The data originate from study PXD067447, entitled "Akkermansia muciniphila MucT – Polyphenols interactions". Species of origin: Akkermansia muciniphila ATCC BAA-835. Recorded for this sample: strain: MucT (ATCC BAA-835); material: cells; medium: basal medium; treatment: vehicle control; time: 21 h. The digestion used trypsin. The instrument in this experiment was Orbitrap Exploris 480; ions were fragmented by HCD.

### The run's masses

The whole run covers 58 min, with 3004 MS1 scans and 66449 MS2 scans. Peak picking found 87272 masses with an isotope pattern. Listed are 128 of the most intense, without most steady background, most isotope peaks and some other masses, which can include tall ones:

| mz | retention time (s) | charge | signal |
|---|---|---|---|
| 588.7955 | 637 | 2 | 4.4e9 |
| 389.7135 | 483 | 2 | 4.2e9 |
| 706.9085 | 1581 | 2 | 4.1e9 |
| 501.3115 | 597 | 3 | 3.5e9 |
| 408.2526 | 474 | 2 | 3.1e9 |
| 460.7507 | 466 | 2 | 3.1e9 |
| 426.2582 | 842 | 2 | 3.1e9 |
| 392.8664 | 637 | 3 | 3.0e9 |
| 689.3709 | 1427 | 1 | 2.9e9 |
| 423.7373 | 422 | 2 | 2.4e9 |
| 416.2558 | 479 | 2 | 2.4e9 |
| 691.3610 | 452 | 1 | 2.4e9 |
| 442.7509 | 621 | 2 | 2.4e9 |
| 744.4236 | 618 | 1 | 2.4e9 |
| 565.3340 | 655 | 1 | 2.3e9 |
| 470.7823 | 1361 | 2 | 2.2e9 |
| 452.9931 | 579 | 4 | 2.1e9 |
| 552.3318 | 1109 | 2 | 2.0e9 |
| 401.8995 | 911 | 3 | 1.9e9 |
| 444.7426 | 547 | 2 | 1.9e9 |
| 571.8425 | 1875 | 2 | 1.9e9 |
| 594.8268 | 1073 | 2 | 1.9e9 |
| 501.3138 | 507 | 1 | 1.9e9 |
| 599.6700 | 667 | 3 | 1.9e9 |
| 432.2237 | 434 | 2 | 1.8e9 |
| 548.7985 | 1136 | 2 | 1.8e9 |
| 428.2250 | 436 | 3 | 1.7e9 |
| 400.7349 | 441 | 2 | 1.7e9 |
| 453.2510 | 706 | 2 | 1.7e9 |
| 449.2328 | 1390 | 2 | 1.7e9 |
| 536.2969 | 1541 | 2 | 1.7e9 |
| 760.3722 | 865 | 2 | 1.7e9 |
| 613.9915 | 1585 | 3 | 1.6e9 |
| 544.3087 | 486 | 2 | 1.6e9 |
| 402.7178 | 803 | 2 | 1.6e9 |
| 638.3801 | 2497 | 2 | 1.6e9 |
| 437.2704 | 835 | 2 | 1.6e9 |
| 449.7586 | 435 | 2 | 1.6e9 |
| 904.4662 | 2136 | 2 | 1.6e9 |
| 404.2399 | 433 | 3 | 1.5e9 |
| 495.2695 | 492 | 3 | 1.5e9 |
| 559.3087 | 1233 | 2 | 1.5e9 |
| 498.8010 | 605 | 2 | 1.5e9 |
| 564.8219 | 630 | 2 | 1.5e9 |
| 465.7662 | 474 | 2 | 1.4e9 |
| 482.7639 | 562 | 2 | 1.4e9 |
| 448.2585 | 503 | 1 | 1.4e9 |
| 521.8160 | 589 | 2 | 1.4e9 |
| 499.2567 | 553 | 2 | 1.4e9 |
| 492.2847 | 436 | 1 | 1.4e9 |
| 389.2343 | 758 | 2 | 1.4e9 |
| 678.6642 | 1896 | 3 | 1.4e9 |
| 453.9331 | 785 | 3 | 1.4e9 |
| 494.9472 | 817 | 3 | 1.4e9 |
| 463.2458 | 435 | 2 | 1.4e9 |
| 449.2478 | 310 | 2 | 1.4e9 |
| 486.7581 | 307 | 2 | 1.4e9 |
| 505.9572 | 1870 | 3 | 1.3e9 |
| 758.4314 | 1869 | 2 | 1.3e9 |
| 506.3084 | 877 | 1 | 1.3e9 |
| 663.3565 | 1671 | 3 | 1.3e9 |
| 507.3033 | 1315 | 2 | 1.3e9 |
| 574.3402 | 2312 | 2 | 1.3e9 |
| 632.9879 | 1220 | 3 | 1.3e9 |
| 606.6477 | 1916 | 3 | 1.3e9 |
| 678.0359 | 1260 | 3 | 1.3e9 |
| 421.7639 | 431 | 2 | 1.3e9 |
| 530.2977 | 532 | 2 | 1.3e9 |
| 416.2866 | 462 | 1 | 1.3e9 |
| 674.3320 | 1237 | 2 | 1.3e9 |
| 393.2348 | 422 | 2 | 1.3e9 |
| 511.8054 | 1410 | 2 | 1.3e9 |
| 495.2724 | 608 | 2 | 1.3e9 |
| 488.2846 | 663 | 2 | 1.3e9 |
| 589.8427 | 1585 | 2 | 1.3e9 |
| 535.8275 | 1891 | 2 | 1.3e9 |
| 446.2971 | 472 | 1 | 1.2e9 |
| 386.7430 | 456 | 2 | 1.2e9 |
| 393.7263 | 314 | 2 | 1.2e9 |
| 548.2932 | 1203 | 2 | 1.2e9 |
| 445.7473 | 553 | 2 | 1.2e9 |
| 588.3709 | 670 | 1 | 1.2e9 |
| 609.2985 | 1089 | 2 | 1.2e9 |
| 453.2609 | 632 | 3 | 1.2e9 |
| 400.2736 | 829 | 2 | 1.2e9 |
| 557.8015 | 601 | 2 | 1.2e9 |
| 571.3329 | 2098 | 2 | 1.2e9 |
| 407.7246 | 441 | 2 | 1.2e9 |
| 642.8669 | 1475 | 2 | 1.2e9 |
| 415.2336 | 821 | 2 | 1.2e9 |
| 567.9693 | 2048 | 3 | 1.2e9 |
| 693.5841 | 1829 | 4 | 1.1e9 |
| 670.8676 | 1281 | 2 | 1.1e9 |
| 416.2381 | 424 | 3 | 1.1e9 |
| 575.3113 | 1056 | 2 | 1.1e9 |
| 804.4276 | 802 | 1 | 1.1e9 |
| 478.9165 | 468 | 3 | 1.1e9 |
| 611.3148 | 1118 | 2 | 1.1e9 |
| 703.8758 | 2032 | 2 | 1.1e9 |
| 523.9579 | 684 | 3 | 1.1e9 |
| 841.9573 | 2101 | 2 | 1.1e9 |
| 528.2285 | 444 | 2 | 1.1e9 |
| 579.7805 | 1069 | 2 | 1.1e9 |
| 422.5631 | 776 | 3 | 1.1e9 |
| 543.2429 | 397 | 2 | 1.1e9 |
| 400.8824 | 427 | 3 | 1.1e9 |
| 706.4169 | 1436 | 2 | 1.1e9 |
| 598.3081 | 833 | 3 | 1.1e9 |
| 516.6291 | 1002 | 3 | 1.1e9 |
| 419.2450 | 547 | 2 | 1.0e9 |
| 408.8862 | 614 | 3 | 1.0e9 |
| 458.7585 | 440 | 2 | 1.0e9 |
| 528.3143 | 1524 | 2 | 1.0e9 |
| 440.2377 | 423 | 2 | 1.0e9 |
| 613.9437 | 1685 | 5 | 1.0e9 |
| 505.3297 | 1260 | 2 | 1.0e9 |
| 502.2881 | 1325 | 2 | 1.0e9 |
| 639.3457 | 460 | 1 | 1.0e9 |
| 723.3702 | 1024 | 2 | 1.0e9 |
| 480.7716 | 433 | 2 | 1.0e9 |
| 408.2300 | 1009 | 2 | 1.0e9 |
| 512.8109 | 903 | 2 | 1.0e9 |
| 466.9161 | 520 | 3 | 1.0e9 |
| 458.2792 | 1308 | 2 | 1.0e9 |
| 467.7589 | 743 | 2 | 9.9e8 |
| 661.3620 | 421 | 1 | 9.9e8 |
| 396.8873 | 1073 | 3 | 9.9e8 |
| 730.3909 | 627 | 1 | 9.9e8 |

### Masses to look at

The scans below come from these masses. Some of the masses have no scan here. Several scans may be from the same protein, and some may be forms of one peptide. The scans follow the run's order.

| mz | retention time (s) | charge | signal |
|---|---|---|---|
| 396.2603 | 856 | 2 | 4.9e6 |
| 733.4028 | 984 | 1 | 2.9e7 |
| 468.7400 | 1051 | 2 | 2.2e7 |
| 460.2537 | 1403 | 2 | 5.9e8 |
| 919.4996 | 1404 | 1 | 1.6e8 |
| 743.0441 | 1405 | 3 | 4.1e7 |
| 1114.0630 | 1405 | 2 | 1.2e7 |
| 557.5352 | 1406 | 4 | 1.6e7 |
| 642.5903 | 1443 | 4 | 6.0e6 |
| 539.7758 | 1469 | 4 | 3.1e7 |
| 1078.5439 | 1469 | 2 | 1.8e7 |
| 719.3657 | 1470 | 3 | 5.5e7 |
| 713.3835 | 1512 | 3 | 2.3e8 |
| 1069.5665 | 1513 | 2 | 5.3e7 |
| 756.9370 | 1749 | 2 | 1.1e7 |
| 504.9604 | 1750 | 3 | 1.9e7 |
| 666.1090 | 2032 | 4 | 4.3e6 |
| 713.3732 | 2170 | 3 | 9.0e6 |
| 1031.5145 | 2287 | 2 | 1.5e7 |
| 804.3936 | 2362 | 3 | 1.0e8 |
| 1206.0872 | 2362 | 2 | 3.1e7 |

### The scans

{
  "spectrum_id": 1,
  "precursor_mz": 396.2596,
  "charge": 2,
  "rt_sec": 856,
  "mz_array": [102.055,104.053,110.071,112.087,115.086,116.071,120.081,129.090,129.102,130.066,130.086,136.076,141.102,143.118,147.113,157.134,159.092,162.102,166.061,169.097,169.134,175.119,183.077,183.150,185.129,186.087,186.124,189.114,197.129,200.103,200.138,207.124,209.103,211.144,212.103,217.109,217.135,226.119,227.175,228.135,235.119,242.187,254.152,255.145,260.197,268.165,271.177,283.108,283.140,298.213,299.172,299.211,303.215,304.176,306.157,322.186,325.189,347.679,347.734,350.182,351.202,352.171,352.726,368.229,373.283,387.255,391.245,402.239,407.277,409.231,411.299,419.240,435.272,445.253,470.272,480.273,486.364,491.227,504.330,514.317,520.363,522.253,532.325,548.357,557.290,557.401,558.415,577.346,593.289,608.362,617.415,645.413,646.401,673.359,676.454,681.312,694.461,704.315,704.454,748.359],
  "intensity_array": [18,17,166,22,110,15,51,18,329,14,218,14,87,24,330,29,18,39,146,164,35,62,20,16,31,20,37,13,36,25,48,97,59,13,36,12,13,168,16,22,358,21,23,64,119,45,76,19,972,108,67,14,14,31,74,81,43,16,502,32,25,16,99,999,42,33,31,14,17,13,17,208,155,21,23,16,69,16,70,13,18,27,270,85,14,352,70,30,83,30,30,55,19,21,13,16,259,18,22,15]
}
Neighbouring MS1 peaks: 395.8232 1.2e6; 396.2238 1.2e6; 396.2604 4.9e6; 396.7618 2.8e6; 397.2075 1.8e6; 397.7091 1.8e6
Likeliest peptide: PHALLLK 0.99
Source protein: Phosphoribosylformylglycinamidine synthase (Amuc_0535, B2UP03)
Assignments: [(110.071, "Imm-H"), (129.102, "y1-H2O"), (130.086, "y1-NH3"), (147.113, "y1"), (207.124, "a2"), (217.109, "b2-H2O"), (235.119, "b2"), (242.187, "y2-H2O"), (260.197, "y2"), (298.213, "int ALL"), (306.157, "b3"), (322.186, "int HAL"), (347.734, "y6(2+)"), (373.283, "y3"), (387.255, "prec-H2O(2+)"), (391.245, "a4"), (411.299, "int ALLL"), (419.240, "b4"), (435.272, "int HALL"), (486.364, "y4"), (504.330, "a5"), (514.317, "b5-H2O"), (532.325, "b5"), (557.401, "y5"), (617.415, "a6"), (645.413, "b6"), (694.461, "y6")]

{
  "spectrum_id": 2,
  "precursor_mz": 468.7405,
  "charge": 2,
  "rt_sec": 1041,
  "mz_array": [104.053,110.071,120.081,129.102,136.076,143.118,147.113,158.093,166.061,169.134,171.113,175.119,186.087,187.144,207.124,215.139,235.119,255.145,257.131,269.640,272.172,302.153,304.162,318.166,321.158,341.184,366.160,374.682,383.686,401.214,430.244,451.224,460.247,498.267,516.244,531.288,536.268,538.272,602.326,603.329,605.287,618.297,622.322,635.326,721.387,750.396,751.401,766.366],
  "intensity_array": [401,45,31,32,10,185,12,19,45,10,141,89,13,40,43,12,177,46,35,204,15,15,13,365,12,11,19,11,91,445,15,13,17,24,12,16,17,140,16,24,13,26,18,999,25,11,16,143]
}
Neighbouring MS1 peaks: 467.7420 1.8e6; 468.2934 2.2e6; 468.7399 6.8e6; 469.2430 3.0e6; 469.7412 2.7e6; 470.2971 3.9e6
Likeliest peptide: GLMPHPER 0.99
Source protein: Phosphoribosylformylglycinamidine synthase (Amuc_0535, B2UP03)
Assignments: [(104.053, "Imm-M"), (110.071, "Imm-H"), (143.118, "a2"), (158.093, "y1-NH3"), (171.113, "b2"), (175.119, "y1"), (207.124, "int PH-CO"), (235.119, "int PH"), (269.640, "y4(2+)"), (302.153, "b3"), (304.162, "y2"), (318.166, "y5(2+)"), (366.160, "int MPH"), (374.682, "y6-H2O(2+)"), (383.686, "y6(2+)"), (401.214, "y3"), (536.268, "b5"), (538.272, "y4"), (618.297, "y5-NH3"), (635.326, "y5"), (766.366, "y6")]

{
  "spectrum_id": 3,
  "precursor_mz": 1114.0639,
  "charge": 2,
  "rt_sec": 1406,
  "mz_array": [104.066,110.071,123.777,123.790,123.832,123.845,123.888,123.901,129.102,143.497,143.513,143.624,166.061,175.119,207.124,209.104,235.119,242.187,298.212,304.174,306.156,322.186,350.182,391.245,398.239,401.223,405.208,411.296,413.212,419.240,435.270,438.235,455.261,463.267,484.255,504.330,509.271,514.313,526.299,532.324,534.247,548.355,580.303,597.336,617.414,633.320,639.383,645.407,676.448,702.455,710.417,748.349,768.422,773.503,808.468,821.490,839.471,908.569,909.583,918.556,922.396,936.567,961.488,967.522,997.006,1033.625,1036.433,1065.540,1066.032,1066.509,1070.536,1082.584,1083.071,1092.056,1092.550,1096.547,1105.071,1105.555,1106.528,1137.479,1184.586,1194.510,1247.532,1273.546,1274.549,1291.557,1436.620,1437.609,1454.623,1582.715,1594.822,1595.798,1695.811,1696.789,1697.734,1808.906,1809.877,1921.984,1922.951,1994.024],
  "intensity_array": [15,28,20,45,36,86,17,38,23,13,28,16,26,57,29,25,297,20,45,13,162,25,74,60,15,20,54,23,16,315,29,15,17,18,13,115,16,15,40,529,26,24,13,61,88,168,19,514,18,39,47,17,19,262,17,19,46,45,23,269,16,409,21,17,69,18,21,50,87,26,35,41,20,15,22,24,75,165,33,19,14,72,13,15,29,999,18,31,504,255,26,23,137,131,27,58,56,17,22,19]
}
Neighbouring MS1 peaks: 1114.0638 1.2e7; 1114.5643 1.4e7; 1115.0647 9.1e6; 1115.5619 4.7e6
Against scan 1, this peptide measures about 1435.61 Da heavier. The peaks in common include scan 1's b2, b3, b4, b5 and b6. Shifted by that mass, divided by the ion's charge: scan 1's y1 to 1582.715 (y13 here), y2 to 1695.811 (y14 here), y4 to 1921.984 (y16 here), y6(2+) to 1065.540 (y18(2+) here).
Likeliest peptide: PHALLLKYPGTNC[Propionamide]DVETER 0.90
Source protein: Phosphoribosylformylglycinamidine synthase (Amuc_0535, B2UP03)
Assignments: [(110.071, "Imm-H"), (175.119, "y1"), (207.124, "a2"), (209.104, "int HA"), (235.119, "b2"), (242.187, "int LK"), (298.212, "int ALL"), (306.156, "b3"), (322.186, "int HAL"), (391.245, "a4"), (405.208, "y3"), (411.296, "int ALLL"), (419.240, "b4"), (435.270, "int HALL"), (504.330, "a5"), (514.313, "b5-H2O"), (532.324, "b5"), (534.247, "y4"), (617.414, "a6"), (633.320, "y5"), (645.407, "b6"), (748.349, "y6"), (773.503, "b7"), (908.569, "a8"), (918.556, "b8-H2O"), (922.396, "y7"), (936.567, "b8"), (961.488, "y16(2+)"), (997.006, "y17(2+)"), (1033.625, "b9"), (1036.433, "y8"), (1065.540, "y18(2+)"), (1066.032, "y18(2+)+i"), (1105.555, "prec-NH3(2+)"), (1137.479, "y9"), (1194.510, "y10"), (1273.546, "y11-H2O"), (1291.557, "y11"), (1436.620, "y12-H2O"), (1454.623, "y12"), (1582.715, "y13"), (1695.811, "y14"), (1921.984, "y16")]

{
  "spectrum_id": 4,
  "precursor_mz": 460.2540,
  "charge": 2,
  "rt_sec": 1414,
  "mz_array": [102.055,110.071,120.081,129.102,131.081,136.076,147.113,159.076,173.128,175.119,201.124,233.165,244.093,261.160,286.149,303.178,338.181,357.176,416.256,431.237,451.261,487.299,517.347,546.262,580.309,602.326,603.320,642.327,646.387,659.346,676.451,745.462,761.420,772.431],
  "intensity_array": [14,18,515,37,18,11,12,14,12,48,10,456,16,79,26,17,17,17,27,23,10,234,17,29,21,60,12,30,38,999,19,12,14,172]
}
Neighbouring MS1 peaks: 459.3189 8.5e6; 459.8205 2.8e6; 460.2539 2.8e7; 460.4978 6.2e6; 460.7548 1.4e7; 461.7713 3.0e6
Likeliest peptide: FLGDALQR 0.99
Source protein: Phosphoribosylformylglycinamidine synthase (Amuc_0535, B2UP03)
Assignments: [(120.081, "Imm-F"), (175.119, "y1"), (233.165, "a2"), (244.093, "int GDA"), (261.160, "b2"), (286.149, "y2-NH3"), (303.178, "y2"), (357.176, "int LGDA"), (487.299, "y4"), (602.326, "y5"), (642.327, "y6-NH3"), (659.346, "y6"), (772.431, "y7")]
Looks chimeric with: SLHIEPTEDAVETLRK (4+), giving y1 147.113, b2 201.124, b3 338.181, y4 517.347, b5 580.309, y5 646.387

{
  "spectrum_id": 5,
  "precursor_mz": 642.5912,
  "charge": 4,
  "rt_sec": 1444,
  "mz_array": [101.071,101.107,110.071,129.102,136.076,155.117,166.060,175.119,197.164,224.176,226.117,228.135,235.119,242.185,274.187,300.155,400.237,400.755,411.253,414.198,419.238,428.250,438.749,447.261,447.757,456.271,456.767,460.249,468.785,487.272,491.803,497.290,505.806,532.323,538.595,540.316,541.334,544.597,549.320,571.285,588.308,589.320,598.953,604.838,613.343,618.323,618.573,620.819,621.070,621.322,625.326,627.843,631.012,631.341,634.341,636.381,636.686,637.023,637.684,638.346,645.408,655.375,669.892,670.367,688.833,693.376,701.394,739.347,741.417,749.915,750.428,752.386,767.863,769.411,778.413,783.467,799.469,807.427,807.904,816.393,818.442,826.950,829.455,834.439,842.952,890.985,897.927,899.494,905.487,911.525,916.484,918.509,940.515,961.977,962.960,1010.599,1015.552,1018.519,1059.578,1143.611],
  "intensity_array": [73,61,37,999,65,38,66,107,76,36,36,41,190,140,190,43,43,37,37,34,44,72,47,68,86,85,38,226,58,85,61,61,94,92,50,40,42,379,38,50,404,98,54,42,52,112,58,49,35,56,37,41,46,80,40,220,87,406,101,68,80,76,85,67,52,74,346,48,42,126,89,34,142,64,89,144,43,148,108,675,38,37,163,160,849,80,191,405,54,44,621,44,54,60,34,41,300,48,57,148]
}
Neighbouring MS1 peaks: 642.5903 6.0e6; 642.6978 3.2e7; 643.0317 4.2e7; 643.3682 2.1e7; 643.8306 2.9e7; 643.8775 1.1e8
Relative to scan 3, the neutral mass is about 340.22 Da heavier. Shared peaks include scan 3's b2, b4, b5, b6 and y1.
Likeliest peptide: PHALLLKYPGTNC[Propionamide]DVETERALR 0.70; alternatively anything else 0.30
Source protein: Phosphoribosylformylglycinamidine synthase (Amuc_0535, B2UP03), if the peptide is right
Assignments: [(101.107, "Imm-K"), (110.071, "Imm-H"), (136.076, "Imm-Y"), (175.119, "y1"), (235.119, "b2"), (419.238, "b4"), (468.785, "b8(2+)"), (487.272, "y8(2+)"), (532.323, "b5"), (544.597, "y14(3+)"), (598.953, "y15(3+)"), (618.323, "y21(4+)"), (618.573, "y21(4+)+i"), (645.408, "b6"), (688.833, "y11(2+)"), (739.347, "y12(2+)"), (767.863, "y13(2+)"), (778.413, "y20(3+)"), (816.393, "y14(2+)"), (897.927, "y15(2+)"), (961.977, "y16(2+)"), (1018.519, "y17(2+)")]

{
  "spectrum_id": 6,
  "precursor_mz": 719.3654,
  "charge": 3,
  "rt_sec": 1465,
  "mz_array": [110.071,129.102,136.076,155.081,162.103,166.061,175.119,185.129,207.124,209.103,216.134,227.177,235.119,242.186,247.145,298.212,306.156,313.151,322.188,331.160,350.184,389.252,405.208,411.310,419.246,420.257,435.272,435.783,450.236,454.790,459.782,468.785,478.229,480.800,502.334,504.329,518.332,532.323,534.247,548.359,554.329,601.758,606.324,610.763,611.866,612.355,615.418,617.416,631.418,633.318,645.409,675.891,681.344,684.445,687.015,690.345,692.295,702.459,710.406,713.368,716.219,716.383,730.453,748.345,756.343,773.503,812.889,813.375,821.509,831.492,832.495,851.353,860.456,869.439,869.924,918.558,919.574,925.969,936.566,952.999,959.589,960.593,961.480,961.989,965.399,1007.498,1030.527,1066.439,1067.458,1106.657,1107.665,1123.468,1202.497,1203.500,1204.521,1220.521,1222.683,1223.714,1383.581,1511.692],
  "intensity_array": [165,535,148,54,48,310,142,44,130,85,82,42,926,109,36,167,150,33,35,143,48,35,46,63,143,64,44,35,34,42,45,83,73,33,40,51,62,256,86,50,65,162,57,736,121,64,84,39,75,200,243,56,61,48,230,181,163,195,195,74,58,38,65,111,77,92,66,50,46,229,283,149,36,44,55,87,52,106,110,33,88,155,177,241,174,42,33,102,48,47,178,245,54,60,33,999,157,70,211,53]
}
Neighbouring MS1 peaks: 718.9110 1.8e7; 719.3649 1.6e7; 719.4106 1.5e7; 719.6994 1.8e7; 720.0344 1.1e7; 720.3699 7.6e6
Compared with scan 3, this peptide measures about 71.04 Da lighter. Recurring here: scan 3's b6, b7, b8, y1, y3, y4, y5 and y6. Moved by the same mass: scan 3's y7 to 851.353, y8 to 965.399, y9 to 1066.439, y10 to 1123.468, y11 to 1220.521.
Likeliest peptide: PHALLLKYPGTNCDVETER 0.99
Source protein: Phosphoribosylformylglycinamidine synthase (Amuc_0535, B2UP03)
Assignments: [(110.071, "Imm-H"), (136.076, "Imm-Y"), (155.081, "int PG"), (175.119, "y1"), (185.129, "int AL"), (207.124, "a2"), (209.103, "int HA"), (227.177, "int LL"), (235.119, "b2"), (242.186, "int LK"), (298.212, "int ALL"), (306.156, "b3"), (322.188, "int HAL"), (405.208, "y3"), (435.272, "int HALL"), (459.782, "b8-H2O(2+)"), (468.785, "b8(2+)"), (504.329, "a5"), (518.332, "int LLKY"), (532.323, "b5"), (534.247, "y4"), (601.758, "y11-H2O(2+)"), (610.763, "y11(2+)"), (617.416, "a6"), (633.318, "y5"), (645.409, "b6"), (687.015, "y18(3+)"), (692.295, "y12(2+)"), (713.368, "prec-H2O(3+)"), (748.345, "y6"), (756.343, "y13(2+)"), (773.503, "b7"), (812.889, "y14(2+)"), (851.353, "y7"), (918.558, "b8-H2O"), (925.969, "y16(2+)"), (936.566, "b8"), (961.480, "y17(2+)"), (961.989, "y17(2+)+i"), (965.399, "y8"), (1066.439, "y9"), (1123.468, "y10"), (1203.500, "y11-NH3"), (1220.521, "y11"), (1383.581, "y12")]
Looks chimeric with: SKDFKTDILTIR (2+), giving b2 216.134, b3 331.160, y3 389.252, b4 478.229, y4 502.334, b5 606.324, y5 615.418, y7 831.492, y8 959.589, y9 1106.657

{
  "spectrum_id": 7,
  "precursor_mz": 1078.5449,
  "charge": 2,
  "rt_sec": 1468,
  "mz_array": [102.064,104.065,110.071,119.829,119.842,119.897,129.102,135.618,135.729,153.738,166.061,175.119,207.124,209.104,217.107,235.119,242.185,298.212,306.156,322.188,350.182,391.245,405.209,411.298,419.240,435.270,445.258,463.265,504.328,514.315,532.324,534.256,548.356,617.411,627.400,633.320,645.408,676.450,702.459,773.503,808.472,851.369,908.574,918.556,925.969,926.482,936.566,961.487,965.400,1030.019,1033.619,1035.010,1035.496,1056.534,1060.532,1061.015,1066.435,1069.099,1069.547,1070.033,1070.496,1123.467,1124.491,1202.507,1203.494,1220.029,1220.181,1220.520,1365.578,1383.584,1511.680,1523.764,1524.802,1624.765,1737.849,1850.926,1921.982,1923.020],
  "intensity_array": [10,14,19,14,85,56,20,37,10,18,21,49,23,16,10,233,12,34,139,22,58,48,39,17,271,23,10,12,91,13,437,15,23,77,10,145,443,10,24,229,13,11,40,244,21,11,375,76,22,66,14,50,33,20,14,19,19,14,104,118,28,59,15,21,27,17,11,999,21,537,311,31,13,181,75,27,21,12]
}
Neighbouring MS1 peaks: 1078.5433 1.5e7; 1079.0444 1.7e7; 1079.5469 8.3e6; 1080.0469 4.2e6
The same neutral mass as scan 6, in a different charge state and at about the same time. Shared peaks include scan 6's y4, y5, y8, y10, y11, y12, y16(2+) and y17(2+).
Likeliest peptide: PHALLLKYPGTNCDVETER 0.99
Source protein: Phosphoribosylformylglycinamidine synthase (Amuc_0535, B2UP03)
Assignments: [(110.071, "Imm-H"), (175.119, "y1"), (207.124, "a2"), (209.104, "int HA"), (217.107, "b2-H2O"), (235.119, "b2"), (242.185, "int LK"), (298.212, "int ALL"), (306.156, "b3"), (322.188, "int HAL"), (391.245, "a4"), (405.209, "y3"), (411.298, "int ALLL"), (419.240, "b4"), (435.270, "int HALL"), (504.328, "a5"), (514.315, "b5-H2O"), (532.324, "b5"), (534.256, "y4"), (617.411, "a6"), (627.400, "b6-H2O"), (633.320, "y5"), (645.408, "b6"), (773.503, "b7"), (908.574, "a8"), (918.556, "b8-H2O"), (925.969, "y16(2+)"), (936.566, "b8"), (961.487, "y17(2+)"), (965.400, "y8"), (1030.019, "y18(2+)"), (1033.619, "b9"), (1069.547, "prec-H2O(2+)"), (1070.033, "prec-NH3(2+)"), (1123.467, "y10"), (1202.507, "y11-H2O"), (1203.494, "y11-NH3"), (1220.520, "y11"), (1365.578, "y12-H2O"), (1383.584, "y12"), (1511.680, "y13"), (1523.764, "b14"), (1624.765, "y14"), (1737.849, "y15"), (1850.926, "y16"), (1921.982, "y17")]

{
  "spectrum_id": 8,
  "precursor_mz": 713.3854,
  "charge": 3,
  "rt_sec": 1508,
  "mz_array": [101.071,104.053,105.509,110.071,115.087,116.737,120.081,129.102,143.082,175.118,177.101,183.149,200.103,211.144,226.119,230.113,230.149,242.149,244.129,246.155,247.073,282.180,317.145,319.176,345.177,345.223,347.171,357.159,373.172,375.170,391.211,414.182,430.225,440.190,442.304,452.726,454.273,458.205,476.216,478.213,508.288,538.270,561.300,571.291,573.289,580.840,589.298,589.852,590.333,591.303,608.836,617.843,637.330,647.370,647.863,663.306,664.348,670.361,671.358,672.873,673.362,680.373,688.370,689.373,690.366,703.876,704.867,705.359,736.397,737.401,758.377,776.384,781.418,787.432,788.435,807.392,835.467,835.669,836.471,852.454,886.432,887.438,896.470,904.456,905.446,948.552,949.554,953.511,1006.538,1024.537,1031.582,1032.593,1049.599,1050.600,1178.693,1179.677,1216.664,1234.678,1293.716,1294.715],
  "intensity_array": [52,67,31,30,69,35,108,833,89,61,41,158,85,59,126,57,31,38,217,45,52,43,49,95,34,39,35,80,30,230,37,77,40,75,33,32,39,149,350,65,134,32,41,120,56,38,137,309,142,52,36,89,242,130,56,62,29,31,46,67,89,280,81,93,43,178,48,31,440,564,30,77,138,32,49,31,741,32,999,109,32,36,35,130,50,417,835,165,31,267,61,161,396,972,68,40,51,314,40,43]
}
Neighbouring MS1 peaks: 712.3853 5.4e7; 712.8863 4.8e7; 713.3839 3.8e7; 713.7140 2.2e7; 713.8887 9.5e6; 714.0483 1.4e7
Likeliest peptide: AAGFSTQIQPIATATPEHVAK 0.90
Source protein: Phosphoribosylformylglycinamidine synthase (Amuc_0535, B2UP03)
Assignments: [(101.071, "Imm-Q"), (110.071, "Imm-H"), (115.087, "a2"), (120.081, "Imm-F"), (129.102, "y1-H2O"), (143.082, "b2"), (200.103, "b3"), (319.176, "a4"), (347.171, "b4"), (391.211, "y7(2+)"), (454.273, "y4"), (608.836, "y12-H2O(2+)"), (617.843, "y12(2+)"), (663.306, "b7"), (672.873, "y13-H2O(2+)"), (673.362, "y13-NH3(2+)"), (680.373, "y6"), (758.377, "b8-H2O"), (776.384, "b8"), (781.418, "y7"), (852.454, "y8"), (886.432, "b9-H2O"), (887.438, "b9-NH3"), (896.470, "y17(2+)"), (904.456, "b9"), (953.511, "y9"), (1006.538, "y10-H2O"), (1024.537, "y10"), (1216.664, "y12-H2O"), (1234.678, "y12")]
Looks chimeric with: MDKTIVVEYVAR (2+), giving y1 175.118, y2 246.155, b2 247.073, y3 345.223, b3 375.170, b4 476.216, y4 508.288, b5 589.298, y5 637.330, b6 688.370, y6 736.397, b7 787.432, y7 835.467, y8 948.552, y9 1049.599

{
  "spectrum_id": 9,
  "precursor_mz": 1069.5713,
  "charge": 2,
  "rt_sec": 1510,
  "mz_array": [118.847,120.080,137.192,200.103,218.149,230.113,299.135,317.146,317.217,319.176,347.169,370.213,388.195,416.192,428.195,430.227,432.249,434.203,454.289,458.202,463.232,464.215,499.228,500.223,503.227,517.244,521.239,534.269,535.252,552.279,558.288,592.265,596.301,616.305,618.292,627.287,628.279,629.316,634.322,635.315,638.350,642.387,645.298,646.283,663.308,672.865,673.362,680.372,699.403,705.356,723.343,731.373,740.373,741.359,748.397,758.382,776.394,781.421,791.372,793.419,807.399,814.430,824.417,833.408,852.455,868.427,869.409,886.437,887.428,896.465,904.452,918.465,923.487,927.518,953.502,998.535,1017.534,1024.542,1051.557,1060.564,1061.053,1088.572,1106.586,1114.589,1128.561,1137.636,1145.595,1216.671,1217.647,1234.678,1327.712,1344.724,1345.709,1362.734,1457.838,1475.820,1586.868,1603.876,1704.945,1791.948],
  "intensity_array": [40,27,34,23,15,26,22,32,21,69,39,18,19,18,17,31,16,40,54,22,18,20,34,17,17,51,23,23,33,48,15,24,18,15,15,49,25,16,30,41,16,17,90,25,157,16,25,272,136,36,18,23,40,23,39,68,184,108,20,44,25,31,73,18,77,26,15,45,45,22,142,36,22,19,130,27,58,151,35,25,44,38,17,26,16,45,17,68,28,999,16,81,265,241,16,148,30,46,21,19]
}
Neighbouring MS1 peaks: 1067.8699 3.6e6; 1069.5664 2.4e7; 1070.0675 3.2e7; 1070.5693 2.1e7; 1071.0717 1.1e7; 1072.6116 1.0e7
The same neutral mass as scan 8, at another charge and at about the same time. The peaks in common include scan 8's b8, b9, y6, y7, y8, y9, y10 and y12.
Likeliest peptide: AAGFSTQIQPIATATPEHVAK 0.99
Source protein: Phosphoribosylformylglycinamidine synthase (Amuc_0535, B2UP03)
Assignments: [(120.080, "Imm-F"), (200.103, "b3"), (218.149, "y2"), (230.113, "int TQ"), (299.135, "int STQ-H2O"), (317.146, "int STQ"), (317.217, "y3"), (319.176, "a4"), (347.169, "b4"), (416.192, "b5-H2O"), (430.227, "int STQI"), (434.203, "b5"), (463.232, "int PEHV"), (464.215, "int FSTQ"), (517.244, "b6-H2O"), (534.269, "int PEHVA"), (535.252, "b6"), (635.315, "a7"), (645.298, "b7-H2O"), (646.283, "b7-NH3"), (663.308, "b7"), (672.865, "y13-H2O(2+)"), (673.362, "y13-NH3(2+)"), (680.372, "y6"), (748.397, "a8"), (758.382, "b8-H2O"), (776.394, "b8"), (781.421, "y7"), (852.455, "y8"), (886.437, "b9-H2O"), (887.428, "b9-NH3"), (904.452, "b9"), (953.502, "y9"), (998.535, "y19(2+)"), (1024.542, "y10"), (1060.564, "prec-H2O(2+)"), (1061.053, "prec-NH3(2+)"), (1114.589, "b11"), (1137.636, "y11"), (1216.671, "y12-H2O"), (1217.647, "y12-NH3"), (1234.678, "y12"), (1344.724, "y13-H2O"), (1345.709, "y13-NH3"), (1362.734, "y13"), (1475.820, "y14"), (1586.868, "y15-NH3"), (1603.876, "y15"), (1791.948, "y17")]

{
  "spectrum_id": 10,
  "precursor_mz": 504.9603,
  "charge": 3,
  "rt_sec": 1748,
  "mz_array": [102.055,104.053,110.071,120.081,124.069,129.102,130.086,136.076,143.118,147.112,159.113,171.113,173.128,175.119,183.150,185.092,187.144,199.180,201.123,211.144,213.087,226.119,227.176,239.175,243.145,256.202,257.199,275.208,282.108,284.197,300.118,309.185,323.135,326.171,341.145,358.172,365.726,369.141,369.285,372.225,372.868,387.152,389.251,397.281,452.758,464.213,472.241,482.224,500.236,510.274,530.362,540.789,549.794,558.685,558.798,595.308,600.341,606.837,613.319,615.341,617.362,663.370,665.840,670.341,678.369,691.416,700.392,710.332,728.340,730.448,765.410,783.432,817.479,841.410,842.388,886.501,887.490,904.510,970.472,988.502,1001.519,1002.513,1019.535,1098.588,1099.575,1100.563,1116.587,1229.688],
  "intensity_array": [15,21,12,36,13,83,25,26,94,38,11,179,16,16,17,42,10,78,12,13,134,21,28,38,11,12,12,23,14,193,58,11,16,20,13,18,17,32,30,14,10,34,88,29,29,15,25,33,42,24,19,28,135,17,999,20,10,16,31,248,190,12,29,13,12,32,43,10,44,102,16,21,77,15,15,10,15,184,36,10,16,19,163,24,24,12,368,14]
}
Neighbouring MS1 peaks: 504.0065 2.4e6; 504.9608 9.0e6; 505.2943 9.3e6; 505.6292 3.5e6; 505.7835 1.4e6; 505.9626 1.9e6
Likeliest peptide: LGILPDSSLIDNKK 0.99
Source protein: Phosphoribosylformylglycinamidine synthase (Amuc_0535, B2UP03)
Assignments: [(129.102, "y1-H2O"), (130.086, "y1-NH3"), (143.118, "a2"), (147.112, "y1"), (171.113, "b2"), (173.128, "int SL-CO"), (183.150, "int LP-CO"), (185.092, "int PD-CO"), (199.180, "int IL-CO"), (201.123, "int SL"), (211.144, "int LP"), (213.087, "int PD"), (227.176, "int IL"), (243.145, "int NK"), (256.202, "a3"), (257.199, "y2-H2O"), (275.208, "y2"), (282.108, "int PDS-H2O"), (284.197, "b3"), (300.118, "int PDS"), (309.185, "y5(2+)"), (326.171, "int LPD"), (358.172, "int DNK"), (365.726, "y6(2+)"), (369.285, "a4"), (372.225, "y3-NH3"), (387.152, "int PDSS"), (389.251, "y3"), (397.281, "b4"), (452.758, "y8(2+)"), (500.236, "int PDSSL"), (510.274, "y9(2+)"), (549.794, "y10-H2O(2+)"), (558.798, "y10(2+)"), (600.341, "y5-NH3"), (613.319, "int PDSSLI"), (615.341, "y11(2+)"), (617.362, "y5"), (663.370, "y12-NH3(2+)"), (700.392, "y13(2+)"), (730.448, "y6"), (765.410, "b8-H2O"), (783.432, "b8"), (817.479, "y7"), (886.501, "y8-H2O"), (887.490, "y8-NH3"), (904.510, "y8"), (1001.519, "y9-H2O"), (1002.513, "y9-NH3"), (1019.535, "y9"), (1098.588, "y10-H2O"), (1099.575, "y10-NH3"), (1116.587, "y10")]

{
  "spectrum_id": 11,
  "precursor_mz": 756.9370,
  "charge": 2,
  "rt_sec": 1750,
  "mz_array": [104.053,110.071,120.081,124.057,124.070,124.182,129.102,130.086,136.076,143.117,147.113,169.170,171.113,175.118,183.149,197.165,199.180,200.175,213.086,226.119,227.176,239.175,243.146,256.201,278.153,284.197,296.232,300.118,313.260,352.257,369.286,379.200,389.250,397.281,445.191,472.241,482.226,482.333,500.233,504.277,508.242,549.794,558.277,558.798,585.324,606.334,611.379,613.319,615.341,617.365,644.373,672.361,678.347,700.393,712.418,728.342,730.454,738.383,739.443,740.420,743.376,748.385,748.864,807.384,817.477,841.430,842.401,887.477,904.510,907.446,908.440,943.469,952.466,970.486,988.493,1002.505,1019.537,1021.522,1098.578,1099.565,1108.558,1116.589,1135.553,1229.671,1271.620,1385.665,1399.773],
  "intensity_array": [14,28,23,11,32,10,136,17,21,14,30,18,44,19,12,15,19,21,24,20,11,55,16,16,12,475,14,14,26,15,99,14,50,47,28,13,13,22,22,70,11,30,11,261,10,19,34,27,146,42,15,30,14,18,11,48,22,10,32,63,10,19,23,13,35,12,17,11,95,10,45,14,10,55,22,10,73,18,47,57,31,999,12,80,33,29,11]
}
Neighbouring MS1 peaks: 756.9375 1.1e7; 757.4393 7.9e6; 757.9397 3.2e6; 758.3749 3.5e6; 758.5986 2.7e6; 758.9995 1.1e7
Same neutral mass as scan 10, in a different charge state and at about the same time. Recurring here: that scan's y5, y7, y8, y9, y10, y10(2+), y11(2+) and y13(2+).
Likeliest peptide: LGILPDSSLIDNKK 0.99
Source protein: Phosphoribosylformylglycinamidine synthase (Amuc_0535, B2UP03)
Assignments: [(129.102, "y1-H2O"), (130.086, "y1-NH3"), (143.117, "a2"), (147.113, "y1"), (171.113, "b2"), (199.180, "int IL-CO"), (213.086, "int PD"), (227.176, "int IL"), (243.146, "int NK"), (256.201, "a3"), (284.197, "b3"), (300.118, "int PDS"), (369.286, "a4"), (389.250, "y3"), (397.281, "b4"), (500.233, "int PDSSL"), (504.277, "y4"), (549.794, "y10-H2O(2+)"), (558.798, "y10(2+)"), (606.334, "y11-H2O(2+)"), (613.319, "int PDSSLI"), (615.341, "y11(2+)"), (617.365, "y5"), (700.393, "y13(2+)"), (817.477, "y7"), (887.477, "y8-NH3"), (904.510, "y8"), (1002.505, "y9-NH3"), (1019.537, "y9"), (1098.578, "y10-H2O"), (1099.565, "y10-NH3"), (1116.589, "y10"), (1229.671, "y11"), (1399.773, "y13")]

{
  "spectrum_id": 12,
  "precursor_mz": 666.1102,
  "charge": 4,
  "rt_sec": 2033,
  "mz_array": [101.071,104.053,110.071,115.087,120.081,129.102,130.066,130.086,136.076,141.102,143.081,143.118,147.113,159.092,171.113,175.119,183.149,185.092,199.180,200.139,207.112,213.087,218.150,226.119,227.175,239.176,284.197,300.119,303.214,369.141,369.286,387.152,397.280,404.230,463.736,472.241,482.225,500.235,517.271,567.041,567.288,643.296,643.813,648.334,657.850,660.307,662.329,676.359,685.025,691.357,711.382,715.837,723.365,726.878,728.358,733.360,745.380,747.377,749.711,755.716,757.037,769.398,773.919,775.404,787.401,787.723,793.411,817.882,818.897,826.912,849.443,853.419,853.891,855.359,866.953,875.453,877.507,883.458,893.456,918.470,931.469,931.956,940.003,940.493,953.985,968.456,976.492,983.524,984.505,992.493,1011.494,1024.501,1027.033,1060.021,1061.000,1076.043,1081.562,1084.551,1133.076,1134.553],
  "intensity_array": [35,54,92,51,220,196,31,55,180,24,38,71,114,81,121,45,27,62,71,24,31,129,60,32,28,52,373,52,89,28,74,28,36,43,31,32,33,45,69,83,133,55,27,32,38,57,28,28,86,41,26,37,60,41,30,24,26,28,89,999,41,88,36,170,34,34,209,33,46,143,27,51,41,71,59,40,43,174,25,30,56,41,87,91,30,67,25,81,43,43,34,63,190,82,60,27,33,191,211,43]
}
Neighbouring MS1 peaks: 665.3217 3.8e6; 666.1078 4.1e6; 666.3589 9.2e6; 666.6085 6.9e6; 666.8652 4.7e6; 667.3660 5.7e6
Relative to scan 11, the neutral mass is about 1148.55 Da heavier. Recurring here: that scan's b2, b3, b4 and y1. Shifted by that mass, divided by the ion's charge: scan 11's y10(2+) to 1133.076 (y19(2+) here).
Likeliest peptide: LGILPDSSLIDNKKERFECVWAK 0.99
Source protein: Phosphoribosylformylglycinamidine synthase (Amuc_0535, B2UP03)
Assignments: [(120.081, "Imm-F"), (129.102, "y1-H2O"), (130.086, "y1-NH3"), (143.118, "a2"), (147.113, "y1"), (159.092, "Imm-W"), (171.113, "b2"), (185.092, "int PD-CO"), (199.180, "int IL-CO"), (200.139, "y2-H2O"), (213.087, "int PD"), (218.150, "y2"), (227.175, "int IL"), (284.197, "b3"), (300.119, "int PDS"), (369.286, "a4"), (387.152, "int PDSS"), (397.280, "b4"), (404.230, "y3"), (500.235, "int PDSSL"), (648.334, "y10(2+)"), (685.025, "y17(3+)"), (723.365, "y18(3+)"), (755.716, "y19(3+)"), (769.398, "y12(2+)"), (793.411, "y20(3+)"), (826.912, "y13(2+)"), (883.458, "y14(2+)"), (940.003, "y15(2+)"), (983.524, "y16(2+)"), (1027.033, "y17(2+)"), (1076.043, "y18-NH3(2+)"), (1084.551, "y18(2+)"), (1133.076, "y19(2+)")]

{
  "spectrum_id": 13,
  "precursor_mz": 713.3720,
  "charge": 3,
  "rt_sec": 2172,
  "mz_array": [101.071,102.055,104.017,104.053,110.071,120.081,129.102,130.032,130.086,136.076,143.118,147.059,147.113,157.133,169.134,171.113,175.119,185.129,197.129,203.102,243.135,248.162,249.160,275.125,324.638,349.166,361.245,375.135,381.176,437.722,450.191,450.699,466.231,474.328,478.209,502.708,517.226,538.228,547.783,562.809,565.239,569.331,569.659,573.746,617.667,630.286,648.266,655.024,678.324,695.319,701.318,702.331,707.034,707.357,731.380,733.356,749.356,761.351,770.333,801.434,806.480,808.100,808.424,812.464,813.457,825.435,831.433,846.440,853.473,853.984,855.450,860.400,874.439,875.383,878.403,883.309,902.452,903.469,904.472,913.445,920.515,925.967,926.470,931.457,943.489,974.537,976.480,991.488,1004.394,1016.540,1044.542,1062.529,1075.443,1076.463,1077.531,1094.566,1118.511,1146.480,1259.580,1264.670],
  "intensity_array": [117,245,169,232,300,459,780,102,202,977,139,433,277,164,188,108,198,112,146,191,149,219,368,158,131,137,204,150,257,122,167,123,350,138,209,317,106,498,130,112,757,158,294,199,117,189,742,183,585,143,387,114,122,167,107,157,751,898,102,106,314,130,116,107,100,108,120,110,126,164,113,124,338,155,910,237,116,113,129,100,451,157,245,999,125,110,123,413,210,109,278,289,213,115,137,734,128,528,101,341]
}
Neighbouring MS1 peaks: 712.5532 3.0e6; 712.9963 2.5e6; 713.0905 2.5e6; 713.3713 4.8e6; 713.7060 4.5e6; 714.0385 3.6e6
Likeliest peptide: HHAGGGMLLGIC[Propionamide]NGFQILTK 0.90
Source protein: Phosphoribosylformylglycinamidine synthase (Amuc_0535, B2UP03)
Assignments: [(101.071, "Imm-Q"), (104.053, "Imm-M"), (110.071, "Imm-H"), (120.081, "Imm-F"), (129.102, "y1-H2O"), (130.086, "y1-NH3"), (147.113, "y1"), (248.162, "y2"), (275.125, "b2"), (324.638, "b7(2+)"), (361.245, "y3"), (381.176, "b8(2+)"), (437.722, "b9(2+)"), (466.231, "b10(2+)"), (474.328, "y4"), (517.226, "b6"), (547.783, "y9(2+)"), (648.266, "b7"), (733.356, "a8"), (761.351, "b8"), (806.480, "y7"), (831.433, "y15-NH3(2+)"), (846.440, "a9"), (874.439, "b9"), (913.445, "b10-H2O"), (920.515, "y8"), (931.457, "b10"), (1016.540, "a11"), (1044.542, "b11"), (1077.531, "y9-NH3"), (1094.566, "y9"), (1264.670, "y11")]

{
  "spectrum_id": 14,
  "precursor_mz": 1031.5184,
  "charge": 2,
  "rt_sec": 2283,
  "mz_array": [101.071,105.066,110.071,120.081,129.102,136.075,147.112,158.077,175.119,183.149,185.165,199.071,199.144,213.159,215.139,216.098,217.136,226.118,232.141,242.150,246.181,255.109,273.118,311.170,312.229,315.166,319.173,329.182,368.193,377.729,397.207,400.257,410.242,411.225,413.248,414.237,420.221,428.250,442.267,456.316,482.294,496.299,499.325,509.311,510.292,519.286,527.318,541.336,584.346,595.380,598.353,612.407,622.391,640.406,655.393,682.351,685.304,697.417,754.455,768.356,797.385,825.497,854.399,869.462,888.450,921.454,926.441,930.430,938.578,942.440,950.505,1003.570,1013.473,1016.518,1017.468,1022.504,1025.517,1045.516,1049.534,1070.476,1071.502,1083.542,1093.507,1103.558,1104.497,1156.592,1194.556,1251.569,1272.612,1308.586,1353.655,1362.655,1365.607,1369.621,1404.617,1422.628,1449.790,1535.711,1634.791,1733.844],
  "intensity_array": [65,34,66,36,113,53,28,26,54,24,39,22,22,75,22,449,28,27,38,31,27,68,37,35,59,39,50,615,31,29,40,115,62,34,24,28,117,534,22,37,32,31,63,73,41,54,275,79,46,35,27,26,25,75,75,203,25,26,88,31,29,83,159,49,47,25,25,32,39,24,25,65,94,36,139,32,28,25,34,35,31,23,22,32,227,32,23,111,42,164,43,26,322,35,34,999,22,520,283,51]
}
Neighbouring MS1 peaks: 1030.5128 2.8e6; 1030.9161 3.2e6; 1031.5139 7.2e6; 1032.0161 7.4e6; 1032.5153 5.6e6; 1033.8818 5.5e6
Likeliest peptide: SQLVVLGGGFSYGDYVTSGR 0.99
Source protein: Phosphoribosylformylglycinamidine synthase (Amuc_0535, B2UP03)
Assignments: [(101.071, "Imm-Q"), (120.081, "Imm-F"), (136.075, "Imm-Y"), (175.119, "y1"), (185.165, "int LV-CO"), (199.071, "b2-NH3"), (199.144, "int VV"), (213.159, "int LV"), (216.098, "b2"), (232.141, "y2"), (242.150, "int QL"), (311.170, "b3-H2O"), (312.229, "int LVV"), (319.173, "y3"), (329.182, "b3"), (400.257, "a4"), (410.242, "b4-H2O"), (411.225, "b4-NH3"), (420.221, "y4"), (428.250, "b4"), (499.325, "a5"), (509.311, "b5-H2O"), (510.292, "b5-NH3"), (519.286, "y5"), (527.318, "b5"), (612.407, "a6"), (622.391, "b6-H2O"), (640.406, "b6"), (682.351, "y6"), (697.417, "b7"), (768.356, "y15(2+)"), (797.385, "y7"), (854.399, "y8"), (1017.468, "y9"), (1022.504, "prec-H2O(2+)"), (1104.497, "y10"), (1251.569, "y11"), (1308.586, "y12"), (1362.655, "b14-H2O"), (1365.607, "y13"), (1404.617, "y14-H2O"), (1422.628, "y14"), (1535.711, "y15"), (1634.791, "y16"), (1733.844, "y17")]

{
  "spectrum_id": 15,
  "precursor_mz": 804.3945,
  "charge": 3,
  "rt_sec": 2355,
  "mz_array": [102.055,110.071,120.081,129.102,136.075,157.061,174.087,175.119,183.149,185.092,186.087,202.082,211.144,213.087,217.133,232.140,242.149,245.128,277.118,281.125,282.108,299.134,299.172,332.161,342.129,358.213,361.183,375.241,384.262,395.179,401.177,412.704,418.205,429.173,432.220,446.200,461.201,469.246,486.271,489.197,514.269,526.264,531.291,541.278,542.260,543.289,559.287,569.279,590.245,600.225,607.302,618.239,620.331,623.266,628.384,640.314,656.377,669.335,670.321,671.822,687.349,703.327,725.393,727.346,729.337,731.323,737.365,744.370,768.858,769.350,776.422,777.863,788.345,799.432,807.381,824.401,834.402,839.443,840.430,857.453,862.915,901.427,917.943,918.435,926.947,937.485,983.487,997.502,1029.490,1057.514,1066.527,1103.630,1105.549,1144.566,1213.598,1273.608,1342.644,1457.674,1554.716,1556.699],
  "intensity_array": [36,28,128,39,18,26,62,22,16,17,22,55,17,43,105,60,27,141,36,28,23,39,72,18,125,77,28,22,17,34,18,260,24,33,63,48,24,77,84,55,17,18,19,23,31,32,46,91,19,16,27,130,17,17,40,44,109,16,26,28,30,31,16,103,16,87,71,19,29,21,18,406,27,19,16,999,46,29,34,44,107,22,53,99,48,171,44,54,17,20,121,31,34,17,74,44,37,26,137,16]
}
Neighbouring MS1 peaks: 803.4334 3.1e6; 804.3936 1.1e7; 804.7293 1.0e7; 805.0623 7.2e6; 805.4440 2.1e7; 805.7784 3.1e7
Likeliest peptide: NSPFLQGLPDEFELPSAHAEGR 0.99
Source protein: Phosphoribosylformylglycinamidine synthase (Amuc_0535, B2UP03)
Assignments: [(102.055, "Imm-E"), (110.071, "Imm-H"), (120.081, "Imm-F"), (174.087, "a2"), (175.119, "y1"), (183.149, "int LP-CO"), (185.092, "int SP"), (186.087, "int QG"), (202.082, "b2"), (211.144, "int LP"), (213.087, "int PD"), (217.133, "int PF-CO"), (232.140, "y2"), (242.149, "int LQ"), (245.128, "int PF"), (277.118, "int EF"), (281.125, "b3-H2O"), (282.108, "b3-NH3"), (299.134, "b3"), (299.172, "int LQG"), (332.161, "int SPF"), (342.129, "int PDE"), (358.213, "int PFL"), (361.183, "y3"), (412.704, "y8(2+)"), (418.205, "a4"), (429.173, "b4-NH3"), (432.220, "y4"), (446.200, "b4"), (469.246, "y9(2+)"), (486.271, "int PFLQ"), (489.197, "int PDEF"), (531.291, "a5"), (541.278, "b5-H2O"), (542.260, "b5-NH3"), (543.289, "int PFLQG"), (559.287, "b5"), (569.279, "y5"), (607.302, "y11(2+)"), (618.239, "int PDEFE"), (640.314, "y6"), (656.377, "int PFLQGL"), (669.335, "b6-H2O"), (670.321, "b6-NH3"), (671.822, "y12(2+)"), (687.349, "b6"), (727.346, "y7"), (729.337, "y13(2+)"), (731.323, "int PDEFEL"), (737.365, "y20(3+)"), (744.370, "b7"), (768.858, "y14-H2O(2+)"), (769.350, "y14-NH3(2+)"), (777.863, "y14(2+)"), (807.381, "y8-NH3"), (824.401, "y8"), (834.402, "y15(2+)"), (839.443, "b8-H2O"), (840.430, "b8-NH3"), (857.453, "b8"), (862.915, "y16(2+)"), (917.943, "y17-H2O(2+)"), (918.435, "y17-NH3(2+)"), (926.947, "y17(2+)"), (937.485, "y9"), (983.487, "y18(2+)"), (1066.527, "y10"), (1105.549, "y20(2+)"), (1213.598, "y11"), (1342.644, "y12"), (1457.674, "y13"), (1554.716, "y14")]

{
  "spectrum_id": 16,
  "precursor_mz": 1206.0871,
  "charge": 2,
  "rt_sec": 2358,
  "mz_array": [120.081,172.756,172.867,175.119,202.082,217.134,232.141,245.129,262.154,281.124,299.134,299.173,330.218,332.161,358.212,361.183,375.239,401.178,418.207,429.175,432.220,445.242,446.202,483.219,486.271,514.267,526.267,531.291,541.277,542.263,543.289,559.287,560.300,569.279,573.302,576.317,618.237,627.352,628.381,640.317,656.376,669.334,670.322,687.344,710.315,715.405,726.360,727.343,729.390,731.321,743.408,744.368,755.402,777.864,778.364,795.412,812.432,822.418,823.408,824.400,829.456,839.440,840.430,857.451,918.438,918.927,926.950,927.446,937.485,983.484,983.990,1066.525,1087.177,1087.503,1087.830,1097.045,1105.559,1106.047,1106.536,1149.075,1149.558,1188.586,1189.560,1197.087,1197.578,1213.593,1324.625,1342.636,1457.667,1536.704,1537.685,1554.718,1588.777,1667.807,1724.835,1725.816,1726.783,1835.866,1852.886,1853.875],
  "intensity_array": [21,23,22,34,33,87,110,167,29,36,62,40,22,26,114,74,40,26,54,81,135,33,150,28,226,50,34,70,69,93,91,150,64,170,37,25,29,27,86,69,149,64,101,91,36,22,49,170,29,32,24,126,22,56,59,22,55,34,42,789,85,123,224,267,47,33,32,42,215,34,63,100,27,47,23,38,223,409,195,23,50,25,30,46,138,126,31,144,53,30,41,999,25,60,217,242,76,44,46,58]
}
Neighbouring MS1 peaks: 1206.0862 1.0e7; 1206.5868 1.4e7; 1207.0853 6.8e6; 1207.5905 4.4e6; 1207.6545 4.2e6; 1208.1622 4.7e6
Same neutral mass as scan 15, in a different charge state and at about the same time. Recurring here: scan 15's y11, y12, y13, y14, y14(2+), y17(2+), y18(2+) and y20(2+).
Likeliest peptide: NSPFLQGLPDEFELPSAHAEGR 0.99
Source protein: Phosphoribosylformylglycinamidine synthase (Amuc_0535, B2UP03)
Assignments: [(120.081, "Imm-F"), (175.119, "y1"), (202.082, "b2"), (217.134, "int PF-CO"), (232.141, "y2"), (245.129, "int PF"), (281.124, "b3-H2O"), (299.134, "b3"), (299.173, "int LQG"), (332.161, "int SPF"), (358.212, "int PFL"), (361.183, "y3"), (418.207, "a4"), (429.175, "b4-NH3"), (432.220, "y4"), (445.242, "int SPFL"), (446.202, "b4"), (486.271, "int PFLQ"), (531.291, "a5"), (541.277, "b5-H2O"), (542.263, "b5-NH3"), (543.289, "int PFLQG"), (559.287, "b5"), (569.279, "y5"), (618.237, "int PDEFE"), (640.317, "y6"), (656.376, "int PFLQGL"), (669.334, "b6-H2O"), (670.322, "b6-NH3"), (687.344, "b6"), (710.315, "y7-NH3"), (726.360, "b7-H2O"), (727.343, "y7"), (731.321, "int PDEFEL"), (744.368, "b7"), (777.864, "y14(2+)"), (778.364, "y14(2+)+i"), (824.400, "y8"), (829.456, "a8"), (839.440, "b8-H2O"), (840.430, "b8-NH3"), (857.451, "b8"), (918.438, "y17-NH3(2+)"), (926.950, "y17(2+)"), (927.446, "y17(2+)+i"), (937.485, "y9"), (983.484, "y18(2+)"), (983.990, "y18(2+)+i"), (1066.525, "y10"), (1097.045, "y20-NH3(2+)"), (1105.559, "y20(2+)"), (1149.075, "y21(2+)"), (1197.087, "prec-H2O(2+)"), (1197.578, "prec-NH3(2+)"), (1213.593, "y11"), (1324.625, "y12-H2O"), (1342.636, "y12"), (1457.667, "y13"), (1536.704, "y14-H2O"), (1537.685, "y14-NH3"), (1554.718, "y14"), (1667.807, "y15"), (1724.835, "y16"), (1835.866, "y17-NH3"), (1852.886, "y17"), (1853.875, "y17+i")]

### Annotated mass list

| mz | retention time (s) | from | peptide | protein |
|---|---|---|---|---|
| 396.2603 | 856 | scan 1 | PHALLLK | Phosphoribosylformylglycinamidine synthase (B2UP03) |
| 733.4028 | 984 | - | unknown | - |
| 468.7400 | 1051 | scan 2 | GLMPHPER | Phosphoribosylformylglycinamidine synthase (B2UP03) |
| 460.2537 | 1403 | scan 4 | FLGDALQR | Phosphoribosylformylglycinamidine synthase (B2UP03) |
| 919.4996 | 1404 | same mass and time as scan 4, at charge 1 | FLGDALQR | Phosphoribosylformylglycinamidine synthase (B2UP03) |
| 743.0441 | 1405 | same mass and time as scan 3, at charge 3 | PHALLLKYPGTNC[Propionamide]DVETER | Phosphoribosylformylglycinamidine synthase (B2UP03) |
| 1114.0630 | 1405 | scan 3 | PHALLLKYPGTNC[Propionamide]DVETER | Phosphoribosylformylglycinamidine synthase (B2UP03) |
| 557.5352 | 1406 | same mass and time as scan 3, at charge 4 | PHALLLKYPGTNC[Propionamide]DVETER | Phosphoribosylformylglycinamidine synthase (B2UP03) |
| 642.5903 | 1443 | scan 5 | PHALLLKYPGTNC[Propionamide]DVETERALR (uncertain) | Phosphoribosylformylglycinamidine synthase (B2UP03), if the peptide is right |
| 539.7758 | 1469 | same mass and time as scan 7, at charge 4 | PHALLLKYPGTNCDVETER | Phosphoribosylformylglycinamidine synthase (B2UP03) |
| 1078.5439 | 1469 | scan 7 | PHALLLKYPGTNCDVETER | Phosphoribosylformylglycinamidine synthase (B2UP03) |
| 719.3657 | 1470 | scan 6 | PHALLLKYPGTNCDVETER | Phosphoribosylformylglycinamidine synthase (B2UP03) |
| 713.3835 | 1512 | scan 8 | AAGFSTQIQPIATATPEHVAK | Phosphoribosylformylglycinamidine synthase (B2UP03) |
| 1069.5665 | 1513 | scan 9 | AAGFSTQIQPIATATPEHVAK | Phosphoribosylformylglycinamidine synthase (B2UP03) |
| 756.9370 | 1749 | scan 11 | LGILPDSSLIDNKK | Phosphoribosylformylglycinamidine synthase (B2UP03) |
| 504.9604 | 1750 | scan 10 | LGILPDSSLIDNKK | Phosphoribosylformylglycinamidine synthase (B2UP03) |
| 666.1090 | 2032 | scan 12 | LGILPDSSLIDNKKERFECVWAK | Phosphoribosylformylglycinamidine synthase (B2UP03) |
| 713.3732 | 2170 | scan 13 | HHAGGGMLLGIC[Propionamide]NGFQILTK | Phosphoribosylformylglycinamidine synthase (B2UP03) |
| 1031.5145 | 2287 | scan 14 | SQLVVLGGGFSYGDYVTSGR | Phosphoribosylformylglycinamidine synthase (B2UP03) |
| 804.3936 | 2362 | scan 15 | NSPFLQGLPDEFELPSAHAEGR | Phosphoribosylformylglycinamidine synthase (B2UP03) |
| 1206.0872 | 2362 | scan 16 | NSPFLQGLPDEFELPSAHAEGR | Phosphoribosylformylglycinamidine synthase (B2UP03) |

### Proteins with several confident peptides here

- Scans 1, 2, 3, 4, 6, 7, 8, 9, 10, 11, 12, 13, 14, 15 and 16: 10 peptides of Phosphoribosylformylglycinamidine synthase (Amuc_0535, B2UP03). These scans cover residues 2-20, 24-64, 73-123, 130-151 and 195-202 of its 235 residues. Scan 5 may belong here too.